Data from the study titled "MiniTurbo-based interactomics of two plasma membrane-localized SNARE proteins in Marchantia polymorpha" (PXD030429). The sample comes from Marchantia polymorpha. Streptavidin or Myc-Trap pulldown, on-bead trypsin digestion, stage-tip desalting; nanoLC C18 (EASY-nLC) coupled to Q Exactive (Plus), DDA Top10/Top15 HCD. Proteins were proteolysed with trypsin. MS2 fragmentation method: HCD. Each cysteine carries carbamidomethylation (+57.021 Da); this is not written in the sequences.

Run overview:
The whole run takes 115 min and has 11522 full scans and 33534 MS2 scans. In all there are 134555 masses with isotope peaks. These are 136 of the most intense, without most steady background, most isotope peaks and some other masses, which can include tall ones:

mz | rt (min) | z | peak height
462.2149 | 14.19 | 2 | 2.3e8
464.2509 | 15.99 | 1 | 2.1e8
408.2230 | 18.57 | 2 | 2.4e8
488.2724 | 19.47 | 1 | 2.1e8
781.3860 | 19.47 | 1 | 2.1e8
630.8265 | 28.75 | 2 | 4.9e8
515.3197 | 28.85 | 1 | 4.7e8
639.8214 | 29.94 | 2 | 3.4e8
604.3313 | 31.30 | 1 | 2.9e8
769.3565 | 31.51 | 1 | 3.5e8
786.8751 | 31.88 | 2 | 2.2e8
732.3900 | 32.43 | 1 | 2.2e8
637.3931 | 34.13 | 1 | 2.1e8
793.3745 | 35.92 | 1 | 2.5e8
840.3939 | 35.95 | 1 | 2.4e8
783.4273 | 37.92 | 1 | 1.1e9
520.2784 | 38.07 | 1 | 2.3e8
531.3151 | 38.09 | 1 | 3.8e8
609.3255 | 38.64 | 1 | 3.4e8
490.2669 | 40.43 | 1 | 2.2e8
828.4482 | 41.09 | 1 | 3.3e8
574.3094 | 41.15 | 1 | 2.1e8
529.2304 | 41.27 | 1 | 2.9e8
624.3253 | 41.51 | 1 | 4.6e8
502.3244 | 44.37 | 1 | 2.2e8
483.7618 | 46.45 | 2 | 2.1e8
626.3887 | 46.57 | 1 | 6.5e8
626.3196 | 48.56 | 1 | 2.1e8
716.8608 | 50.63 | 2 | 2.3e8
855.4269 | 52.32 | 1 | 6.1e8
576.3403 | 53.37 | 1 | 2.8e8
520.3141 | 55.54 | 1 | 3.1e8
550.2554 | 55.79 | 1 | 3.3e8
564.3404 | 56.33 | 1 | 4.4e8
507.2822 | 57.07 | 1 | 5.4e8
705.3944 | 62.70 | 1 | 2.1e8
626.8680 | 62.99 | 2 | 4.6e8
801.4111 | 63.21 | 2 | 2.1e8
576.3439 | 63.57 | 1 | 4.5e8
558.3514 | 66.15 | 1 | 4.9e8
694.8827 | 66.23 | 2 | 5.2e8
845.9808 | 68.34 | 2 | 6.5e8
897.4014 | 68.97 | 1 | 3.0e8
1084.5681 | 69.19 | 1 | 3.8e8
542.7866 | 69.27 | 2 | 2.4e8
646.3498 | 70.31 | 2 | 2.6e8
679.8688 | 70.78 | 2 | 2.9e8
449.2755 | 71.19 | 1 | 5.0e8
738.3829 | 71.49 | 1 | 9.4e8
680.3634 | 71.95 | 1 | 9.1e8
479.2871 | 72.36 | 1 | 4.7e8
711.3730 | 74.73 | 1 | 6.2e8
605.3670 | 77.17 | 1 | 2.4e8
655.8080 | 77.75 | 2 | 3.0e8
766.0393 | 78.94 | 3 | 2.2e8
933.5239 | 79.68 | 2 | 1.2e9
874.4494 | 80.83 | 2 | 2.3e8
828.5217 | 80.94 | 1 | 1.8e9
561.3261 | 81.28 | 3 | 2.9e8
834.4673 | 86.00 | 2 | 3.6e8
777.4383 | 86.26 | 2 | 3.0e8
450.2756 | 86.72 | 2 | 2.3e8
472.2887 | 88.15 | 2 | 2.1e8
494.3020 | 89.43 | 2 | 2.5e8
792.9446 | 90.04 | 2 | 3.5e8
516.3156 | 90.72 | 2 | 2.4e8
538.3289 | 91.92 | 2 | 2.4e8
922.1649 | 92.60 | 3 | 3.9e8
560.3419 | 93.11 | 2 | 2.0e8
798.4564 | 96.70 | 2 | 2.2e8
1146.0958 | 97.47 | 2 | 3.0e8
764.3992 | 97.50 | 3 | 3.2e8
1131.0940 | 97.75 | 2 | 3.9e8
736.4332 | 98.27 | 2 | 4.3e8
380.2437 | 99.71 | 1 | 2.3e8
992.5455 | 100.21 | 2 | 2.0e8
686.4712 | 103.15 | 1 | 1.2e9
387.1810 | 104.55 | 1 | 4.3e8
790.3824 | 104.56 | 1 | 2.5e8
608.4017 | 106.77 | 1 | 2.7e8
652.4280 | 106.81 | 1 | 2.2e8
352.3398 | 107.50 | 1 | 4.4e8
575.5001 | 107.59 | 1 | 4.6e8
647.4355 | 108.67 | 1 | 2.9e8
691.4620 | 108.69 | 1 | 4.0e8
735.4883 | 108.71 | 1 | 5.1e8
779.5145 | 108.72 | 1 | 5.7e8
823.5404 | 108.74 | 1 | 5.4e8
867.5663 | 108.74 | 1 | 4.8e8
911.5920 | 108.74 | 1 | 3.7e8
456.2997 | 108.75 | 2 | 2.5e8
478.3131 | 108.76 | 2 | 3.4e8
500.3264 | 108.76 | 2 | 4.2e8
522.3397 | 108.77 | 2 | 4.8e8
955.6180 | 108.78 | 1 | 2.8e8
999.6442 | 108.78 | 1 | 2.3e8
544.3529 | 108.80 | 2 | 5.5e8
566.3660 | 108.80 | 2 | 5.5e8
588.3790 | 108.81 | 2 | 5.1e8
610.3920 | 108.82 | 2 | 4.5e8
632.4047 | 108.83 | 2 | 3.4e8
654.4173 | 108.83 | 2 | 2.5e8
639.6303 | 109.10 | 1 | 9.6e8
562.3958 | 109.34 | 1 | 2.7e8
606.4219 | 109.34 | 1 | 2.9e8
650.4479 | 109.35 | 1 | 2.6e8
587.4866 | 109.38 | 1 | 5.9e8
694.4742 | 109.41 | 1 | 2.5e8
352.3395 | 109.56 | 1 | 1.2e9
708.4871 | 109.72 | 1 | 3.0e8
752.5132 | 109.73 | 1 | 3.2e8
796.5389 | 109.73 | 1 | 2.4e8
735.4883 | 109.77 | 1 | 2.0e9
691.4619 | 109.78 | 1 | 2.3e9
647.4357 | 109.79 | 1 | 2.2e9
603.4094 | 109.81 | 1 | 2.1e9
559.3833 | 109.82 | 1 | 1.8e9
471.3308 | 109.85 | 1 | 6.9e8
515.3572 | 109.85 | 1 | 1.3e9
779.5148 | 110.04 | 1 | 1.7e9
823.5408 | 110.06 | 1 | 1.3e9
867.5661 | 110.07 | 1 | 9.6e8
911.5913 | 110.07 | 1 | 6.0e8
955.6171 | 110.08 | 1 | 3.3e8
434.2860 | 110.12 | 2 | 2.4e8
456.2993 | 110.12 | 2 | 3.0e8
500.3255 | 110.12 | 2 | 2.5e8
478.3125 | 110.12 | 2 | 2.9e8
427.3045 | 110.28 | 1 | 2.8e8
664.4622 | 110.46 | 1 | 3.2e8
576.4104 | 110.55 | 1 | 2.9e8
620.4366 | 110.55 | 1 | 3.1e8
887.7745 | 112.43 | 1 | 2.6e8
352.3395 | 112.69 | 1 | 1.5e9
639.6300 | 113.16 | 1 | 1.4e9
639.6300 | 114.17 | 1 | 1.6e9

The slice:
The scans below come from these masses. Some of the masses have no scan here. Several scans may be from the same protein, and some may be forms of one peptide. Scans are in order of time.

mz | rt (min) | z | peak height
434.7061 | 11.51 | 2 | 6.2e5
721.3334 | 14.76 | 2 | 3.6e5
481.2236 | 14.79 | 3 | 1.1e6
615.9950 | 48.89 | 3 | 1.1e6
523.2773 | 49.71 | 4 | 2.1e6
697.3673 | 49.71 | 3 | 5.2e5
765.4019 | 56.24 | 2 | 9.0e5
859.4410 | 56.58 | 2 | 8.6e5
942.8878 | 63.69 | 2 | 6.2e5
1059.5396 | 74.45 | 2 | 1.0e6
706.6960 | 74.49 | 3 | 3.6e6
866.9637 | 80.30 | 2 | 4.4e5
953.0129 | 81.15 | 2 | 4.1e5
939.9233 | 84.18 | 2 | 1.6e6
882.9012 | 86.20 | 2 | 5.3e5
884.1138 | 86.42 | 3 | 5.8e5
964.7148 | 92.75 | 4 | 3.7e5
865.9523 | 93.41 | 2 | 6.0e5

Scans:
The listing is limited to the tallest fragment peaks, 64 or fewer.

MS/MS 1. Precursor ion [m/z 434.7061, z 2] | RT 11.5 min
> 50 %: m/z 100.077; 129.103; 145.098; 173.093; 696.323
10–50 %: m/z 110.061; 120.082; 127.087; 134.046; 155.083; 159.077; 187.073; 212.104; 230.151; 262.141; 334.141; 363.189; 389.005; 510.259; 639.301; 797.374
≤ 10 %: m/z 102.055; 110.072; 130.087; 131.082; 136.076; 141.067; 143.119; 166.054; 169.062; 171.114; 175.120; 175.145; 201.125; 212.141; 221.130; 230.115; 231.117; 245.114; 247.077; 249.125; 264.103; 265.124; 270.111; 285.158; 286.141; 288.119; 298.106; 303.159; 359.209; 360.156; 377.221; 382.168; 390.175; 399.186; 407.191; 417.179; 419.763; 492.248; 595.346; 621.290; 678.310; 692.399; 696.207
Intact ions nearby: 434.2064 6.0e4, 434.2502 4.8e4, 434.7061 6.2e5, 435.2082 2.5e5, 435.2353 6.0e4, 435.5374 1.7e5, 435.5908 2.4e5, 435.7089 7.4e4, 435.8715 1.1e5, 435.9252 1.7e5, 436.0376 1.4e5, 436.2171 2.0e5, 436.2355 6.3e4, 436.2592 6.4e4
Ion assignments:
ion	m/z
E immonium	102.055
F immonium	120.082
int(TG-CO)	131.082
y1	134.046
int(TG-H2O)	141.067
a2	145.098
b2-H2O	155.083
int(TG)	159.077
int(GE-H2O)	169.062
b2	173.093
int(GE)	187.073
b3-H2O	212.104
int(TK-H2O)	212.141
int(FT-CO)	221.130
b3	230.115
int(TK)	230.151
y2-NH3	245.114
int(FT)	249.125
y2	262.141
int(TGE-H2O)	270.111
int(TGE)	288.119
int(GEF)	334.141
int(FTK-H2O)	359.209
y3	363.189
int(FTK)	377.221
y7²⁺	399.186
y4-H2O	492.248
y4	510.259
y5-H2O	621.290
y5	639.301
y6-H2O	678.310
y6	696.323
y7	797.374
Candidate peptides:
1. ATGEFTKD, 99%

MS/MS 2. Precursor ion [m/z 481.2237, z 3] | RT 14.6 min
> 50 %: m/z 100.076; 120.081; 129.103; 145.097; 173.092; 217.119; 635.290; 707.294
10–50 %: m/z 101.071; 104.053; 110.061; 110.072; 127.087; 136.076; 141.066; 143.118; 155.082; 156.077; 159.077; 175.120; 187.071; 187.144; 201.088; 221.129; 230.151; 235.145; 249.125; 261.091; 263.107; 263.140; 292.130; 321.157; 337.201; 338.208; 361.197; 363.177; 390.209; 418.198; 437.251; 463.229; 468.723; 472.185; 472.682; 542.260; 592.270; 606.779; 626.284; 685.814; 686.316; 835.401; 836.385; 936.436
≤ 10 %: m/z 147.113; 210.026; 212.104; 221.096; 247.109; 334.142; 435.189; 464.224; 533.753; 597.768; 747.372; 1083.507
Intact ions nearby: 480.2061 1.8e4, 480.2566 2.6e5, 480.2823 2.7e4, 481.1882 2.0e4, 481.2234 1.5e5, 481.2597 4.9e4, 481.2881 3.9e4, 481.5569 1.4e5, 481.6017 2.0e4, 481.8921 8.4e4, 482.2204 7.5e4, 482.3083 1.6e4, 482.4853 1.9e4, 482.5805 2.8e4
Relative to scan 1, the neutral mass is about 573.25 Da heavier. Shared peaks include scan 1's b2. Moved by the same mass, divided by the ion's charge: scan 1's y1 to 707.294 (y6 here), y2 to 835.401 (y7 here), y3 to 936.436 (y8 here), y4 to 1083.507 (y9 here), y7²⁺ to 685.814 (y12²⁺ here).
Ion assignments:
ion	m/z
F immonium	120.081
int(TG-H2O)	141.066
a2	145.097
b2-H2O	155.082
int(TG)	159.077
b2	173.092
y1	175.120
int(GE)	187.071
b3-H2O	212.104
int(FT-CO)	221.129
int(TK)	230.151
int(FT)	249.125
int(GEF)	334.142
y3	390.209
y7²⁺	418.198
int(TGEF)	435.189
y8²⁺	468.723
y9²⁺	542.260
y5	592.270
y10-H2O²⁺	597.768
y10²⁺	606.779
y11-H2O²⁺	626.284
y11²⁺	635.290
y12²⁺	685.814
y12²⁺ M+1	686.316
y6	707.294
y7	835.401
y8	936.436
y9	1083.507
Candidate peptides:
1. ATGEFTKDSDNTR, 99%

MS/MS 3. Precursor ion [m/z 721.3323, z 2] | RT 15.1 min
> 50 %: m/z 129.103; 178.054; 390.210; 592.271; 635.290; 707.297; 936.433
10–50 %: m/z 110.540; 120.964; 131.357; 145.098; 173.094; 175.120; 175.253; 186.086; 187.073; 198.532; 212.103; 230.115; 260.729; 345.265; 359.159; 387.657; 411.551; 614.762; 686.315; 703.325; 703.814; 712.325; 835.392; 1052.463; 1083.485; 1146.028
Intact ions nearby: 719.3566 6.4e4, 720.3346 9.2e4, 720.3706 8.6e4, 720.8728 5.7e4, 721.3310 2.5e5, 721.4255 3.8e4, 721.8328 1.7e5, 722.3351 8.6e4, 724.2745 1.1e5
Same neutral mass as scan 2, in a different charge state and at about the same time. Shared peaks include scan 2's b2, y1, y3, y5, y6, y7, y8 and y11²⁺.
Ion assignments:
ion	m/z
a2	145.098
b2	173.094
y1	175.120
int(GE)	187.073
b3-H2O	212.103
b3	230.115
b4	359.159
y3	390.210
y5	592.271
y11²⁺	635.290
y6	707.297
parent-H2O²⁺	712.325
y7	835.392
y8	936.433
b10	1052.463
Candidate peptides:
1. ATGEFTKDSDNTR, 99%

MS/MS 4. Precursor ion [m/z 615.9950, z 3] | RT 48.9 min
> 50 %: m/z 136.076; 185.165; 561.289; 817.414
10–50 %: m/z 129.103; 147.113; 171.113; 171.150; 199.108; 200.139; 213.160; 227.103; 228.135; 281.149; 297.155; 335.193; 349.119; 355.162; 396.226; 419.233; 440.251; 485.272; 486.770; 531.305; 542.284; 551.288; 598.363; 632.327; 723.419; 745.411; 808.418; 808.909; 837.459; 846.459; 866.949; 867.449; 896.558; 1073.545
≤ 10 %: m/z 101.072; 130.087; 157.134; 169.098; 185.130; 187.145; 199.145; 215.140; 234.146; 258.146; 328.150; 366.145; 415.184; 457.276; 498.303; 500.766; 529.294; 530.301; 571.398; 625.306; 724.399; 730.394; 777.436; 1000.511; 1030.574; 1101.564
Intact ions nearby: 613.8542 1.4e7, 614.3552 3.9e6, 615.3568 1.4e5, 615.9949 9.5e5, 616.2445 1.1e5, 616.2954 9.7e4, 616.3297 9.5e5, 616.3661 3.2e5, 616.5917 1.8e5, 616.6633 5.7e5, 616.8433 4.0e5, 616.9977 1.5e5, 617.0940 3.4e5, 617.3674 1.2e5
Ion assignments:
ion	m/z
Q immonium	101.072
y1-H2O	129.103
y1-NH3	130.087
Y immonium	136.076
y1	147.113
int(LA-CO)	157.134
int(AP)	169.098
int(LA)	185.130
a2	185.165
int(TL-CO)	187.145
int(PE-CO)	199.108
b2	213.160
int(TL)	215.140
int(PE)	227.103
y2	234.146
y5²⁺	281.149
int(PET)	328.150
y3	335.193
int(PETS)	415.184
b7²⁺	419.233
b4	498.303
b8²⁺	500.766
b9-H2O²⁺	542.284
b9²⁺	551.288
y5	561.289
y6	632.327
b6	723.419
y7	745.411
y14²⁺	817.414
b7	837.459
y8	846.459
y15²⁺	866.949
y15²⁺ M+1	867.449
b9	1101.564
Candidate peptides:
1. LVERPQNYTLAPETSK, 99%

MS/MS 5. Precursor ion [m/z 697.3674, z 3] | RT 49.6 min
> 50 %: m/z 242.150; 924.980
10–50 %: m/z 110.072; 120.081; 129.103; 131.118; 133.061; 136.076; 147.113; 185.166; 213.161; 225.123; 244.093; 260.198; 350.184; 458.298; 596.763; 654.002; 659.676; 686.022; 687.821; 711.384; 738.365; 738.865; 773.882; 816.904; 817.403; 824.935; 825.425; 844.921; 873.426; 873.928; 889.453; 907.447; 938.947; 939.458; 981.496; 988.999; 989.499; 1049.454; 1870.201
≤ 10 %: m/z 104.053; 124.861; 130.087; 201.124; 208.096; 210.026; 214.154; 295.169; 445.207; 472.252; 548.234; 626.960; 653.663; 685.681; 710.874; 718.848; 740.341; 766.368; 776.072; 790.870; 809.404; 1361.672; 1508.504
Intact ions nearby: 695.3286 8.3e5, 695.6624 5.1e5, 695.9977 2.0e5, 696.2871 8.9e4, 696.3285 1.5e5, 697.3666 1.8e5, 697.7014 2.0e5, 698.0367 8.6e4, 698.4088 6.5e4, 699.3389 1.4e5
Ion assignments:
ion	m/z
H immonium	110.072
y1-H2O	129.103
y1-NH3	130.087
y1	147.113
a2	214.154
b2-NH3	225.123
b2	242.150
y2	260.198
y4	458.298
y18³⁺	659.676
y13²⁺	710.874
b7-NH3	809.404
b15²⁺	816.904
b15²⁺ M+1	817.403
y15²⁺	824.935
y16²⁺	889.453
b17-NH3²⁺	907.447
y17²⁺	924.980
y18²⁺	988.999
y18²⁺ M+1	989.499
Candidate peptides:
1. LQAELDRPVEGSHAEPTLK, 90%

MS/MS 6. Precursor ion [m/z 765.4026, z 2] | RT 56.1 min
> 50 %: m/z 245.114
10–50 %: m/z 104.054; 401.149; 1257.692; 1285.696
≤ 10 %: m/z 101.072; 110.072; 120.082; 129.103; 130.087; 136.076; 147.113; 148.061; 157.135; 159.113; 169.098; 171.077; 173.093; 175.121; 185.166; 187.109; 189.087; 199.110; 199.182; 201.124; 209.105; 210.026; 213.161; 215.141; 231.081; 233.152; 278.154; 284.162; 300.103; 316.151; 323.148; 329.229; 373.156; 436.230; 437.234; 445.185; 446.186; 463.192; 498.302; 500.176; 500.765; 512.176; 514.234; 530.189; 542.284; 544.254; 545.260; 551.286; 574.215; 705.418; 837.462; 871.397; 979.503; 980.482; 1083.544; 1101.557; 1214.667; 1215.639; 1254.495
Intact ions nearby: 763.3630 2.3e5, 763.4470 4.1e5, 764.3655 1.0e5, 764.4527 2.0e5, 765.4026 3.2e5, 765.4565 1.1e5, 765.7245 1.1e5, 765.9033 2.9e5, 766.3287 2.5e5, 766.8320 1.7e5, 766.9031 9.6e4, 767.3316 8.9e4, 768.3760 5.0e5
Compared with scan 4, the neutral mass is about 316.17 Da lighter. Recurring here: that scan's b2, b4, b7, b8²⁺ and b9²⁺. Moved by the same mass: scan 4's y5 to 245.114 (y2 here), y6 to 316.151 (y3 here).
Ion assignments:
ion	m/z
Q immonium	101.072
Y immonium	136.076
y1	148.061
int(AP)	169.098
a2	185.166
b2	213.161
int(TL)	215.141
y2	245.114
y3	316.151
b4	498.302
b8²⁺	500.765
b9-H2O²⁺	542.284
b9²⁺	551.286
b7	837.462
b10	1214.667
a11	1257.692
b11	1285.696
Candidate peptides:
1. LVERPQNYTLAPE, 99%

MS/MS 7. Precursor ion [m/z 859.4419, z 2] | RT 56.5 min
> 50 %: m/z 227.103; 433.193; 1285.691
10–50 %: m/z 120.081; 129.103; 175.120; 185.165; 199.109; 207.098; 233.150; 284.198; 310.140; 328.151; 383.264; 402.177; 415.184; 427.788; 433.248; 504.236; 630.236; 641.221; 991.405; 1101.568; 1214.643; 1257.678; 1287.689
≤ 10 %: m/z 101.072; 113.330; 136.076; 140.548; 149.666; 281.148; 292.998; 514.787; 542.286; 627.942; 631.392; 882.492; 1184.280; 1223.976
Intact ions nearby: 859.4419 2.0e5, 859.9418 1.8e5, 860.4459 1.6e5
Relative to scan 4, the neutral mass is about 128.09 Da lighter. The peaks in common include scan 4's b9. Shifted by that mass: scan 4's y3 to 207.098 (y2 here), y5 to 433.193 (y4 here), y6 to 504.236 (y5 here).
Ion assignments:
ion	m/z
Q immonium	101.072
Y immonium	136.076
a2	185.165
int(PE-CO)	199.109
y2	207.098
int(PE)	227.103
int(PET-H2O)	310.140
int(PET)	328.151
y4-H2O	415.184
y4	433.193
y5	504.236
b9-H2O²⁺	542.286
b9	1101.568
b10	1214.643
b11	1285.691
Candidate peptides:
1. LVERPQNYTLAPETS, 85%

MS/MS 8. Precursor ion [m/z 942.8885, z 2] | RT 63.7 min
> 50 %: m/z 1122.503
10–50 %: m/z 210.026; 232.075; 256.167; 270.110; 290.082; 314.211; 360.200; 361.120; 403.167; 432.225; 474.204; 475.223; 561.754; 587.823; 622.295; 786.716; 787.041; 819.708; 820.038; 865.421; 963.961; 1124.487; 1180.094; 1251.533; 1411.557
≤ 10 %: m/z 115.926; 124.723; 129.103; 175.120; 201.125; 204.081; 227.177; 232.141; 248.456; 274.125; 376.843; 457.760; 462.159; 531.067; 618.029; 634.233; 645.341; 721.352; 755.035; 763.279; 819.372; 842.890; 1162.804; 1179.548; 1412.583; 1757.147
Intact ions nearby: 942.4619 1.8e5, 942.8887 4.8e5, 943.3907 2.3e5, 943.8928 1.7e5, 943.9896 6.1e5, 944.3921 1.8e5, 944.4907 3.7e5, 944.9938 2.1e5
Ion assignments:
ion	m/z
y1	175.120
a2	204.081
b2	232.075
y2	232.141
int(LC)	274.125
int(CE)	290.082
y3	360.200
b3	361.120
int(CEL)	403.167
b4	474.204
y4	475.223
y10²⁺	561.754
y5	622.295
b5	634.233
y6	721.352
b6	763.279
y8	865.421
y10	1122.503
y11	1251.533
y12	1411.557
Candidate peptides:
1. ACELCEPCGSVFDQGR, 99%

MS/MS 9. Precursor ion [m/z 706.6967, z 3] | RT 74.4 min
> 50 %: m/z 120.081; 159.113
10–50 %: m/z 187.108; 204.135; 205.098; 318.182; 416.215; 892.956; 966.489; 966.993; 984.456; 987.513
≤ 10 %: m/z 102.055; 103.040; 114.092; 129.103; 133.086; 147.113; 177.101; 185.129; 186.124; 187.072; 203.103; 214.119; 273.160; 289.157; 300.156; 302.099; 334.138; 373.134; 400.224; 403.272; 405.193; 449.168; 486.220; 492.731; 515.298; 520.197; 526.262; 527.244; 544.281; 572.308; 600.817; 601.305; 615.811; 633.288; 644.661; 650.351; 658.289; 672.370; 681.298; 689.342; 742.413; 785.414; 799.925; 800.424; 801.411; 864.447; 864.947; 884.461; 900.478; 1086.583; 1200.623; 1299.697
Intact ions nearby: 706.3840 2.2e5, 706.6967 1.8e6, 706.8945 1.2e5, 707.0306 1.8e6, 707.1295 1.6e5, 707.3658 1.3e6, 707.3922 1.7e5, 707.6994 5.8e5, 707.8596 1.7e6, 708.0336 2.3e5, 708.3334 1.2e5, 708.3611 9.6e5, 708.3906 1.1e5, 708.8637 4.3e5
Ion assignments:
ion	m/z
E immonium	102.055
F immonium	120.081
y1-H2O	129.103
y1	147.113
a2	159.113
int(FG-CO)	177.101
int(AL)	185.129
y2-H2O	186.124
int(GE)	187.072
b2	187.108
y2	204.135
int(FG)	205.098
int(VN)	214.119
int(DAL)	300.156
int(GED)	302.099
int(FGE)	334.138
int(GEDA)	373.134
y4	416.215
int(FGED)	449.168
y5-H2O	526.262
y5-NH3	527.244
y11²⁺	600.817
y18³⁺	644.661
y12²⁺	650.351
y6	672.370
y14²⁺	742.413
y15²⁺	799.925
y15²⁺ M+1	800.424
y7	801.411
y16²⁺	864.447
y16²⁺ M+1	864.947
y17²⁺	892.956
y8	900.478
y18²⁺	966.489
y18²⁺ M+1	966.993
y9	987.513
y10	1086.583
y11	1200.623
y12	1299.697
Candidate peptides:
1. SVFGEDALVNVSVEKQPDGK, 99%

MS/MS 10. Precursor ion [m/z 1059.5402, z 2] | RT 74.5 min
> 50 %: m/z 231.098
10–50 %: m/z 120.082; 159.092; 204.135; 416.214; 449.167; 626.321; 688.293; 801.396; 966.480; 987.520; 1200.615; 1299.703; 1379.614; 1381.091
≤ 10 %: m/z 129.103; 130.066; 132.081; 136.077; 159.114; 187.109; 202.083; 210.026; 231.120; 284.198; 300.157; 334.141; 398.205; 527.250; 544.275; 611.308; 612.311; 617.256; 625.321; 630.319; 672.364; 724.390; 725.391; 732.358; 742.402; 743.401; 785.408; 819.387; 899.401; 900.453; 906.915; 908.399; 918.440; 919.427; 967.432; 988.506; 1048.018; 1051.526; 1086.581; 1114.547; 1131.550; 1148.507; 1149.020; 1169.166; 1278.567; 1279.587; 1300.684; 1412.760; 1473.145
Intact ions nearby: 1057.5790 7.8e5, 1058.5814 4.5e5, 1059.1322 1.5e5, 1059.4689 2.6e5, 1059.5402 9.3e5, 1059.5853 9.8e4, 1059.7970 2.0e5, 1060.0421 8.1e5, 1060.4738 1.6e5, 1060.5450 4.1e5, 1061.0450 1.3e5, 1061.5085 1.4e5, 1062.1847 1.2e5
Same neutral mass as scan 9, in a different charge state and at about the same time. Shared peaks include that scan's y6, y7, y9, y10, y11, y12, y14²⁺ and y18²⁺.
Ion assignments:
ion	m/z
F immonium	120.082
y1-H2O	129.103
a2	159.114
b2	187.109
y2	204.135
int(ALV)	284.198
int(FGE)	334.141
y4-H2O	398.205
y4	416.214
int(FGED)	449.167
y5-NH3	527.250
y5	544.275
b6-H2O	617.256
y6	672.364
b7-H2O	688.293
y14²⁺	742.402
y7	801.396
b8	819.387
b17²⁺	900.453
b9	918.440
y18²⁺	966.480
y9	987.520
y10	1086.581
b11-NH3	1114.547
b11	1131.550
y11	1200.615
y12	1299.703
y13	1412.760
Candidate peptides:
1. SVFGEDALVNVSVEKQPDGK, 99%

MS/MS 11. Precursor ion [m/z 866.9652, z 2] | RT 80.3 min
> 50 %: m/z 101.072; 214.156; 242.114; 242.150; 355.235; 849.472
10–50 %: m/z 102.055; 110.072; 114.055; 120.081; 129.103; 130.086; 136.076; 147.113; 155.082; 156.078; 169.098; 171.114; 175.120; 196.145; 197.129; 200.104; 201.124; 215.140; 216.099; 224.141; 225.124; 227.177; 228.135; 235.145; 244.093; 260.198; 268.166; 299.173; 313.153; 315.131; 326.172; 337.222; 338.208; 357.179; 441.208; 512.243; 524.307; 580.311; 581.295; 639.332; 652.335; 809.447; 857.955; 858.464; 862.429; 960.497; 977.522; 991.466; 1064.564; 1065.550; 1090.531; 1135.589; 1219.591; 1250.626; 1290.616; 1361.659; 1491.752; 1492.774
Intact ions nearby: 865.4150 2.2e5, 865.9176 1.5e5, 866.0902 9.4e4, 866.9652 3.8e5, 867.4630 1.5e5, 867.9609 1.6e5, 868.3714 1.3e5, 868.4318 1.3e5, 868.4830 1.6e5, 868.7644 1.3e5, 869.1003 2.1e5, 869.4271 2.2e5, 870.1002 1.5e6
Ion assignments:
ion	m/z
a1	101.072
y1-H2O	129.103
y1-NH3	130.086
Y immonium	136.076
y1	147.113
a2	214.156
int(SQ)	216.099
b2-H2O	224.141
b2-NH3	225.124
int(LL)	227.177
b2	242.150
int(QD)	244.093
y2	260.198
int(SQP)	313.153
int(QDA)	315.131
int(PLD)	326.172
b3-H2O	337.222
b3-NH3	338.208
b3	355.235
int(LQD)	357.179
y4	524.307
b5-H2O	580.311
b5-NH3	581.295
y5	639.332
b6-NH3	652.335
y7	849.472
parent-H2O²⁺	857.955
parent-H2O²⁺ M+1	858.464
y8-NH3	960.497
y8	977.522
y9	1064.564
y10	1135.589
y11	1250.626
y12-NH3	1361.659
y13	1491.752
Candidate peptides:
1. QLLQDASQPLDTYLK, 90%

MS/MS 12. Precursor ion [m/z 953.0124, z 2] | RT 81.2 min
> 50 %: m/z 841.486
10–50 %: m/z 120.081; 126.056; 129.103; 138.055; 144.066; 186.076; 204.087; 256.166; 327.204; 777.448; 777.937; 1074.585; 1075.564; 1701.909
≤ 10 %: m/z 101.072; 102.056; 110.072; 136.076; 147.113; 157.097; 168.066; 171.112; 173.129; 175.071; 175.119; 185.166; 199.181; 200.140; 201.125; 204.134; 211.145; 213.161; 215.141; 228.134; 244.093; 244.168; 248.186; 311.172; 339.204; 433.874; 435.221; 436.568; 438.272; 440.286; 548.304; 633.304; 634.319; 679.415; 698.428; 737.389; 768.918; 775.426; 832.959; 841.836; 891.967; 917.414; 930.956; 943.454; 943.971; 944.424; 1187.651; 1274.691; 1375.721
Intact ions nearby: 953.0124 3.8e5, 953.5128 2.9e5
Ion assignments:
ion	m/z
E immonium	102.056
a2	129.103
HexNAc fragment oxonium	138.055
HexNAc fragment oxonium	144.066
y1	147.113
b2	157.097
HexNAc-2H2O oxonium	168.066
HexNAc-H2O oxonium	186.076
HexNAc oxonium	204.087
y2	204.134
int(GVA)	228.134
b3	256.166
b4	327.204
y5	435.221
y6	548.304
y8	775.426
y11	1074.585
y12	1187.651
y13	1274.691
y14	1375.721
Y0	1701.909
Candidate peptides:
1. VGVATSIGLENIIGSSGK with O-linked sugar of composition HexNAc1 (+203.079 Da); the site is not settled, 90%

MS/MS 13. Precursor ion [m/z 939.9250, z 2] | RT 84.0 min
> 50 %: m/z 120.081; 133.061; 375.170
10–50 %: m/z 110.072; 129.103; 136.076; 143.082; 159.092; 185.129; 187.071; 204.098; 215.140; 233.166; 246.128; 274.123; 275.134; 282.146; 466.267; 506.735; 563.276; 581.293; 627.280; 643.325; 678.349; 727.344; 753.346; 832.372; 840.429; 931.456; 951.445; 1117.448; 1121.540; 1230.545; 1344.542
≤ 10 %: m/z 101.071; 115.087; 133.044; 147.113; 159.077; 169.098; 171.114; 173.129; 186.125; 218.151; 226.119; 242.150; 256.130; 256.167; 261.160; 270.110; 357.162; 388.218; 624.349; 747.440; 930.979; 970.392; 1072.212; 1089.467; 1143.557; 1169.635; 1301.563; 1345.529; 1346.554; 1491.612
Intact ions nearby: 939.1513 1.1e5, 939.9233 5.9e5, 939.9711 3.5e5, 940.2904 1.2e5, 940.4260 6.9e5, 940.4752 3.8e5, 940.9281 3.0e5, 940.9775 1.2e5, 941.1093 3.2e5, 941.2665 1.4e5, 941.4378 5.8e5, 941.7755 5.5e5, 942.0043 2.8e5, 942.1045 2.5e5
Ion assignments:
ion	m/z
int(AA-CO)	115.087
F immonium	120.081
a1	133.044
y1	133.061
int(AA)	143.082
int(SA)	159.077
int(AL)	185.129
y2-NH3	187.071
y2	204.098
int(LT)	215.140
int(FL-CO)	233.166
a2	246.128
int(PSA)	256.130
int(LAA)	256.167
int(FL)	261.160
b2	274.123
y3	275.134
int(PPS)	282.146
b3-H2O	357.162
b3	375.170
y4	388.218
int(PPSAL)	466.267
int(PPSALD)	581.293
b7	727.344
b8	840.429
b13	1344.542
b14	1491.612
Candidate peptides:
1. CLTPPSALDGDCGFLAAN, 99%

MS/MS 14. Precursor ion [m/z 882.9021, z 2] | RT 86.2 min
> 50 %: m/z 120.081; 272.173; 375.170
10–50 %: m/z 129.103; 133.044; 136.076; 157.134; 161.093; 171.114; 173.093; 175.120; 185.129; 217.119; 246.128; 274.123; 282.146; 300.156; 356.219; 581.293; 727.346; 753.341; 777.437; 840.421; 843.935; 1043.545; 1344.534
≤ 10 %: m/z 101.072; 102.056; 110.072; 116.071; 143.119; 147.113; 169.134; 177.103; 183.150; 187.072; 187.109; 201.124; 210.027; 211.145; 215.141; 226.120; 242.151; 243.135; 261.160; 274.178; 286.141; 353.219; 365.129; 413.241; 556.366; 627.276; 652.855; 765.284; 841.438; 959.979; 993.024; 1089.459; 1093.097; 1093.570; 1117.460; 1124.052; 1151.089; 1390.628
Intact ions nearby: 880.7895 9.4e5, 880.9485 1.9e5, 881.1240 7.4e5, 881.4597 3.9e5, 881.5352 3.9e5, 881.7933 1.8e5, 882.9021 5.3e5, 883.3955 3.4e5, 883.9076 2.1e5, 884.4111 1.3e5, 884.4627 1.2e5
Relative to scan 13, this peptide measures about 114.05 Da lighter. Shared peaks include that scan's b2, b3, b7, b8 and b13. Moved by the same mass: that scan's y3 to 161.093 (y2 here), y4 to 274.178 (y3 here).
Ion assignments:
ion	m/z
F immonium	120.081
a1	133.044
y2	161.093
a2	246.128
b2	274.123
y3	274.178
int(PPS)	282.146
int(LDG)	286.141
int(ALD)	300.156
int(CGF)	365.129
b3	375.170
int(PPSALD)	581.293
b7	727.346
b8	840.421
b13	1344.534
y14	1390.628
Candidate peptides:
1. CLTPPSALDGDCGFLAA, 70%

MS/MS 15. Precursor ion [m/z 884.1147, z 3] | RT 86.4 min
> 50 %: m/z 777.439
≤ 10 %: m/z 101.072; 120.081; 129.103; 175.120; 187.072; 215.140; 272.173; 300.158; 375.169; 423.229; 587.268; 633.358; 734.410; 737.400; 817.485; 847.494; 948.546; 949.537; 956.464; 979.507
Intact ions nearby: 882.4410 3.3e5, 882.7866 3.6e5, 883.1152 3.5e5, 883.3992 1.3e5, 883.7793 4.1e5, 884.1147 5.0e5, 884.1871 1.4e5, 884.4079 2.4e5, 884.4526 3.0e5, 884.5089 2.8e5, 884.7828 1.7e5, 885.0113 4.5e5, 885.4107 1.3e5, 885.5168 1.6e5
Ion assignments:
ion	m/z
Q immonium	101.072
F immonium	120.081
y1-H2O	129.103
b2	215.140
y3	423.229
b5	587.268
y5	633.358
y6	734.410
y7	847.494
y8	948.546
b8	956.464
Candidate peptides:
1. ITDQELQQITSGDSNATITPLFEK with an M+1 precursor, 90%

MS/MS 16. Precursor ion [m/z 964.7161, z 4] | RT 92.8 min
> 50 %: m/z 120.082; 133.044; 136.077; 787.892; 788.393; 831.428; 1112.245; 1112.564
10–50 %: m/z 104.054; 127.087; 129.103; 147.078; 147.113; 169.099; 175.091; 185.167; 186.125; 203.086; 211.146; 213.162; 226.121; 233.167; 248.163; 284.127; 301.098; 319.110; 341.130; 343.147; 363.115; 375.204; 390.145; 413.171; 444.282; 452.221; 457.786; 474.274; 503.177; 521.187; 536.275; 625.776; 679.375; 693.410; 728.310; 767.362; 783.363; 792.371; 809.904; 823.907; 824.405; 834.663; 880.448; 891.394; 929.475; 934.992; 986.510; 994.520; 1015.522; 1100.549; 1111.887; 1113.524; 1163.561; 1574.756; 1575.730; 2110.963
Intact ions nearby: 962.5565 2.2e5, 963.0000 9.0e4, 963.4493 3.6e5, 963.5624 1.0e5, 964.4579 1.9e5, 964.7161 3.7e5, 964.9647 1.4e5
Ion assignments:
ion	m/z
M immonium	104.054
F immonium	120.082
y1-H2O	129.103
C(cam) immonium	133.044
y1	147.113
a2	175.091
b2	203.086
y2	248.163
int(PGE)	284.127
int(CSA-H2O)	301.098
int(CSA)	319.110
b3	363.115
b5-H2O	503.177
b5	521.187
y14²⁺	787.892
y14²⁺ M+1	788.393
y7	831.428
y17²⁺	929.475
y30³⁺	1111.887
y14	1574.756
Candidate peptides:
1. AMCSAPQELSNDDVDHLLGLIPGEEFAIPEKNDTK with an M+2 precursor, 85%

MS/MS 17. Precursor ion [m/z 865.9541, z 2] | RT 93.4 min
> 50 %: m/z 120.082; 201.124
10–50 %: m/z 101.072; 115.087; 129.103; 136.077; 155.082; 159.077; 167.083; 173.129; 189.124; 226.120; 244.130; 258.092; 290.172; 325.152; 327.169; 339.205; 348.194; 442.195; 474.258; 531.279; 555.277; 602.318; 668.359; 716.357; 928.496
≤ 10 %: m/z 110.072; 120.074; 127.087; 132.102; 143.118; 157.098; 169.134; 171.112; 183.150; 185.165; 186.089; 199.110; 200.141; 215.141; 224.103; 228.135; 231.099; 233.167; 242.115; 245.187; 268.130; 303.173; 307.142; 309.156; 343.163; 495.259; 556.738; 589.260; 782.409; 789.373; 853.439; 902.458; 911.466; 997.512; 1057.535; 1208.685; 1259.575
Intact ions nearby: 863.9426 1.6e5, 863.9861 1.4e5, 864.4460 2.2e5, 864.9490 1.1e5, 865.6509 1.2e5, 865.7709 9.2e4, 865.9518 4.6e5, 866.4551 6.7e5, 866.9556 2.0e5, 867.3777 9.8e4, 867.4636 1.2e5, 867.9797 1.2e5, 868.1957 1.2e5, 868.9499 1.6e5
Ion assignments:
ion	m/z
Q immonium	101.072
F immonium	120.082
int(GP-CO)	127.087
y1	132.102
int(GP)	155.082
int(TG)	159.077
y2-H2O	171.112
a2	173.129
int(NA)	186.089
y2	189.124
int(PT)	199.110
int(LN-CO)	200.141
b2	201.124
int(GPS-H2O)	224.103
int(AGP)	226.120
int(LN)	228.135
int(GPS)	242.115
y3	290.172
int(PTQ-H2O)	309.156
int(PTQ)	327.169
int(GPST)	343.163
b3	348.194
int(PTQD)	442.195
y5	474.258
y6	531.279
int(PTQDL)	555.277
y7	602.318
int(PTQDLL)	668.359
y8	716.357
b7	789.373
b8	902.458
Candidate peptides:
1. SLFPTQDLLNAGPSTGL, 99%

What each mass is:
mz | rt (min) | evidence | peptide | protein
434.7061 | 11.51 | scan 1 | ATGEFTKD | Coatomer subunit beta (A0A176VSJ2)
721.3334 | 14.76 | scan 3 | ATGEFTKDSDNTR | Coatomer subunit beta (A0A176VSJ2)
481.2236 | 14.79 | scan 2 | ATGEFTKDSDNTR | Coatomer subunit beta (A0A176VSJ2)
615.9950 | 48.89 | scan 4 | LVERPQNYTLAPETSK | Coatomer subunit beta (A0A176VSJ2)
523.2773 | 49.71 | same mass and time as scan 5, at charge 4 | LQAELDRPVEGSHAEPTLK | CW-type domain-containing protein (A0AAF6BVU7)
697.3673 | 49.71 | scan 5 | LQAELDRPVEGSHAEPTLK | CW-type domain-containing protein (A0AAF6BVU7)
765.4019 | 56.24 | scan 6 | LVERPQNYTLAPE | Coatomer subunit beta (A0A176VSJ2)
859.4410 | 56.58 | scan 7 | LVERPQNYTLAPETS | Coatomer subunit beta (A0A176VSJ2)
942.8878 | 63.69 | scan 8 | ACELCEPCGSVFDQGR | CW-type domain-containing protein (A0AAF6BVU7)
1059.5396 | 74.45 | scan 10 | SVFGEDALVNVSVEKQPDGK | Coatomer subunit beta (A0A176VSJ2)
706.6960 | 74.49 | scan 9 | SVFGEDALVNVSVEKQPDGK | Coatomer subunit beta (A0A176VSJ2)
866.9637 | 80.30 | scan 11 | QLLQDASQPLDTYLK | CW-type domain-containing protein (A0AAF6BVU7)
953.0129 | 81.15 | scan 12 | VGVATSIGLENIIGSSGK + O-linked sugar of composition HexNAc1 (+203.079 Da) (site open) | CW-type domain-containing protein (A0AAF6BVU7)
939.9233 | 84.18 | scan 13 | CLTPPSALDGDCGFLAAN | Coatomer subunit beta (A0A176VSJ2)
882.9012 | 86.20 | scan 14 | CLTPPSALDGDCGFLAA (uncertain) | Coatomer subunit beta (A0A176VSJ2), if the peptide is right
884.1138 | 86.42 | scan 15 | ITDQELQQITSGDSNATITPLFEK with an M+1 precursor | CW-type domain-containing protein (A0AAF6BVU7)
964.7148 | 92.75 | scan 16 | AMCSAPQELSNDDVDHLLGLIPGEEFAIPEKNDTK with an M+2 precursor | CW-type domain-containing protein (A0AAF6BVU7)
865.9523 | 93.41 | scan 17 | SLFPTQDLLNAGPSTGL | CW-type domain-containing protein (A0AAF6BVU7)

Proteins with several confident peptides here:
- Scans 1, 2, 3, 4, 6, 7, 9, 10 and 13: 7 peptides of Coatomer subunit beta (AXG93_369s1130, A0A176VSJ2). These scans cover residues 707-719, 776-791, 884-901 and 906-925 of its 953 residues. Scan 14 may belong here too.
- Scans 5, 8, 11, 12, 15, 16 and 17: 7 peptides of CW-type domain-containing protein (Mp_7g03700, A0AAF6BVU7). These scans cover residues 40-55, 174-192, 262-279, 292-308, 421-444, 742-776 and 981-995 of its 1064 residues.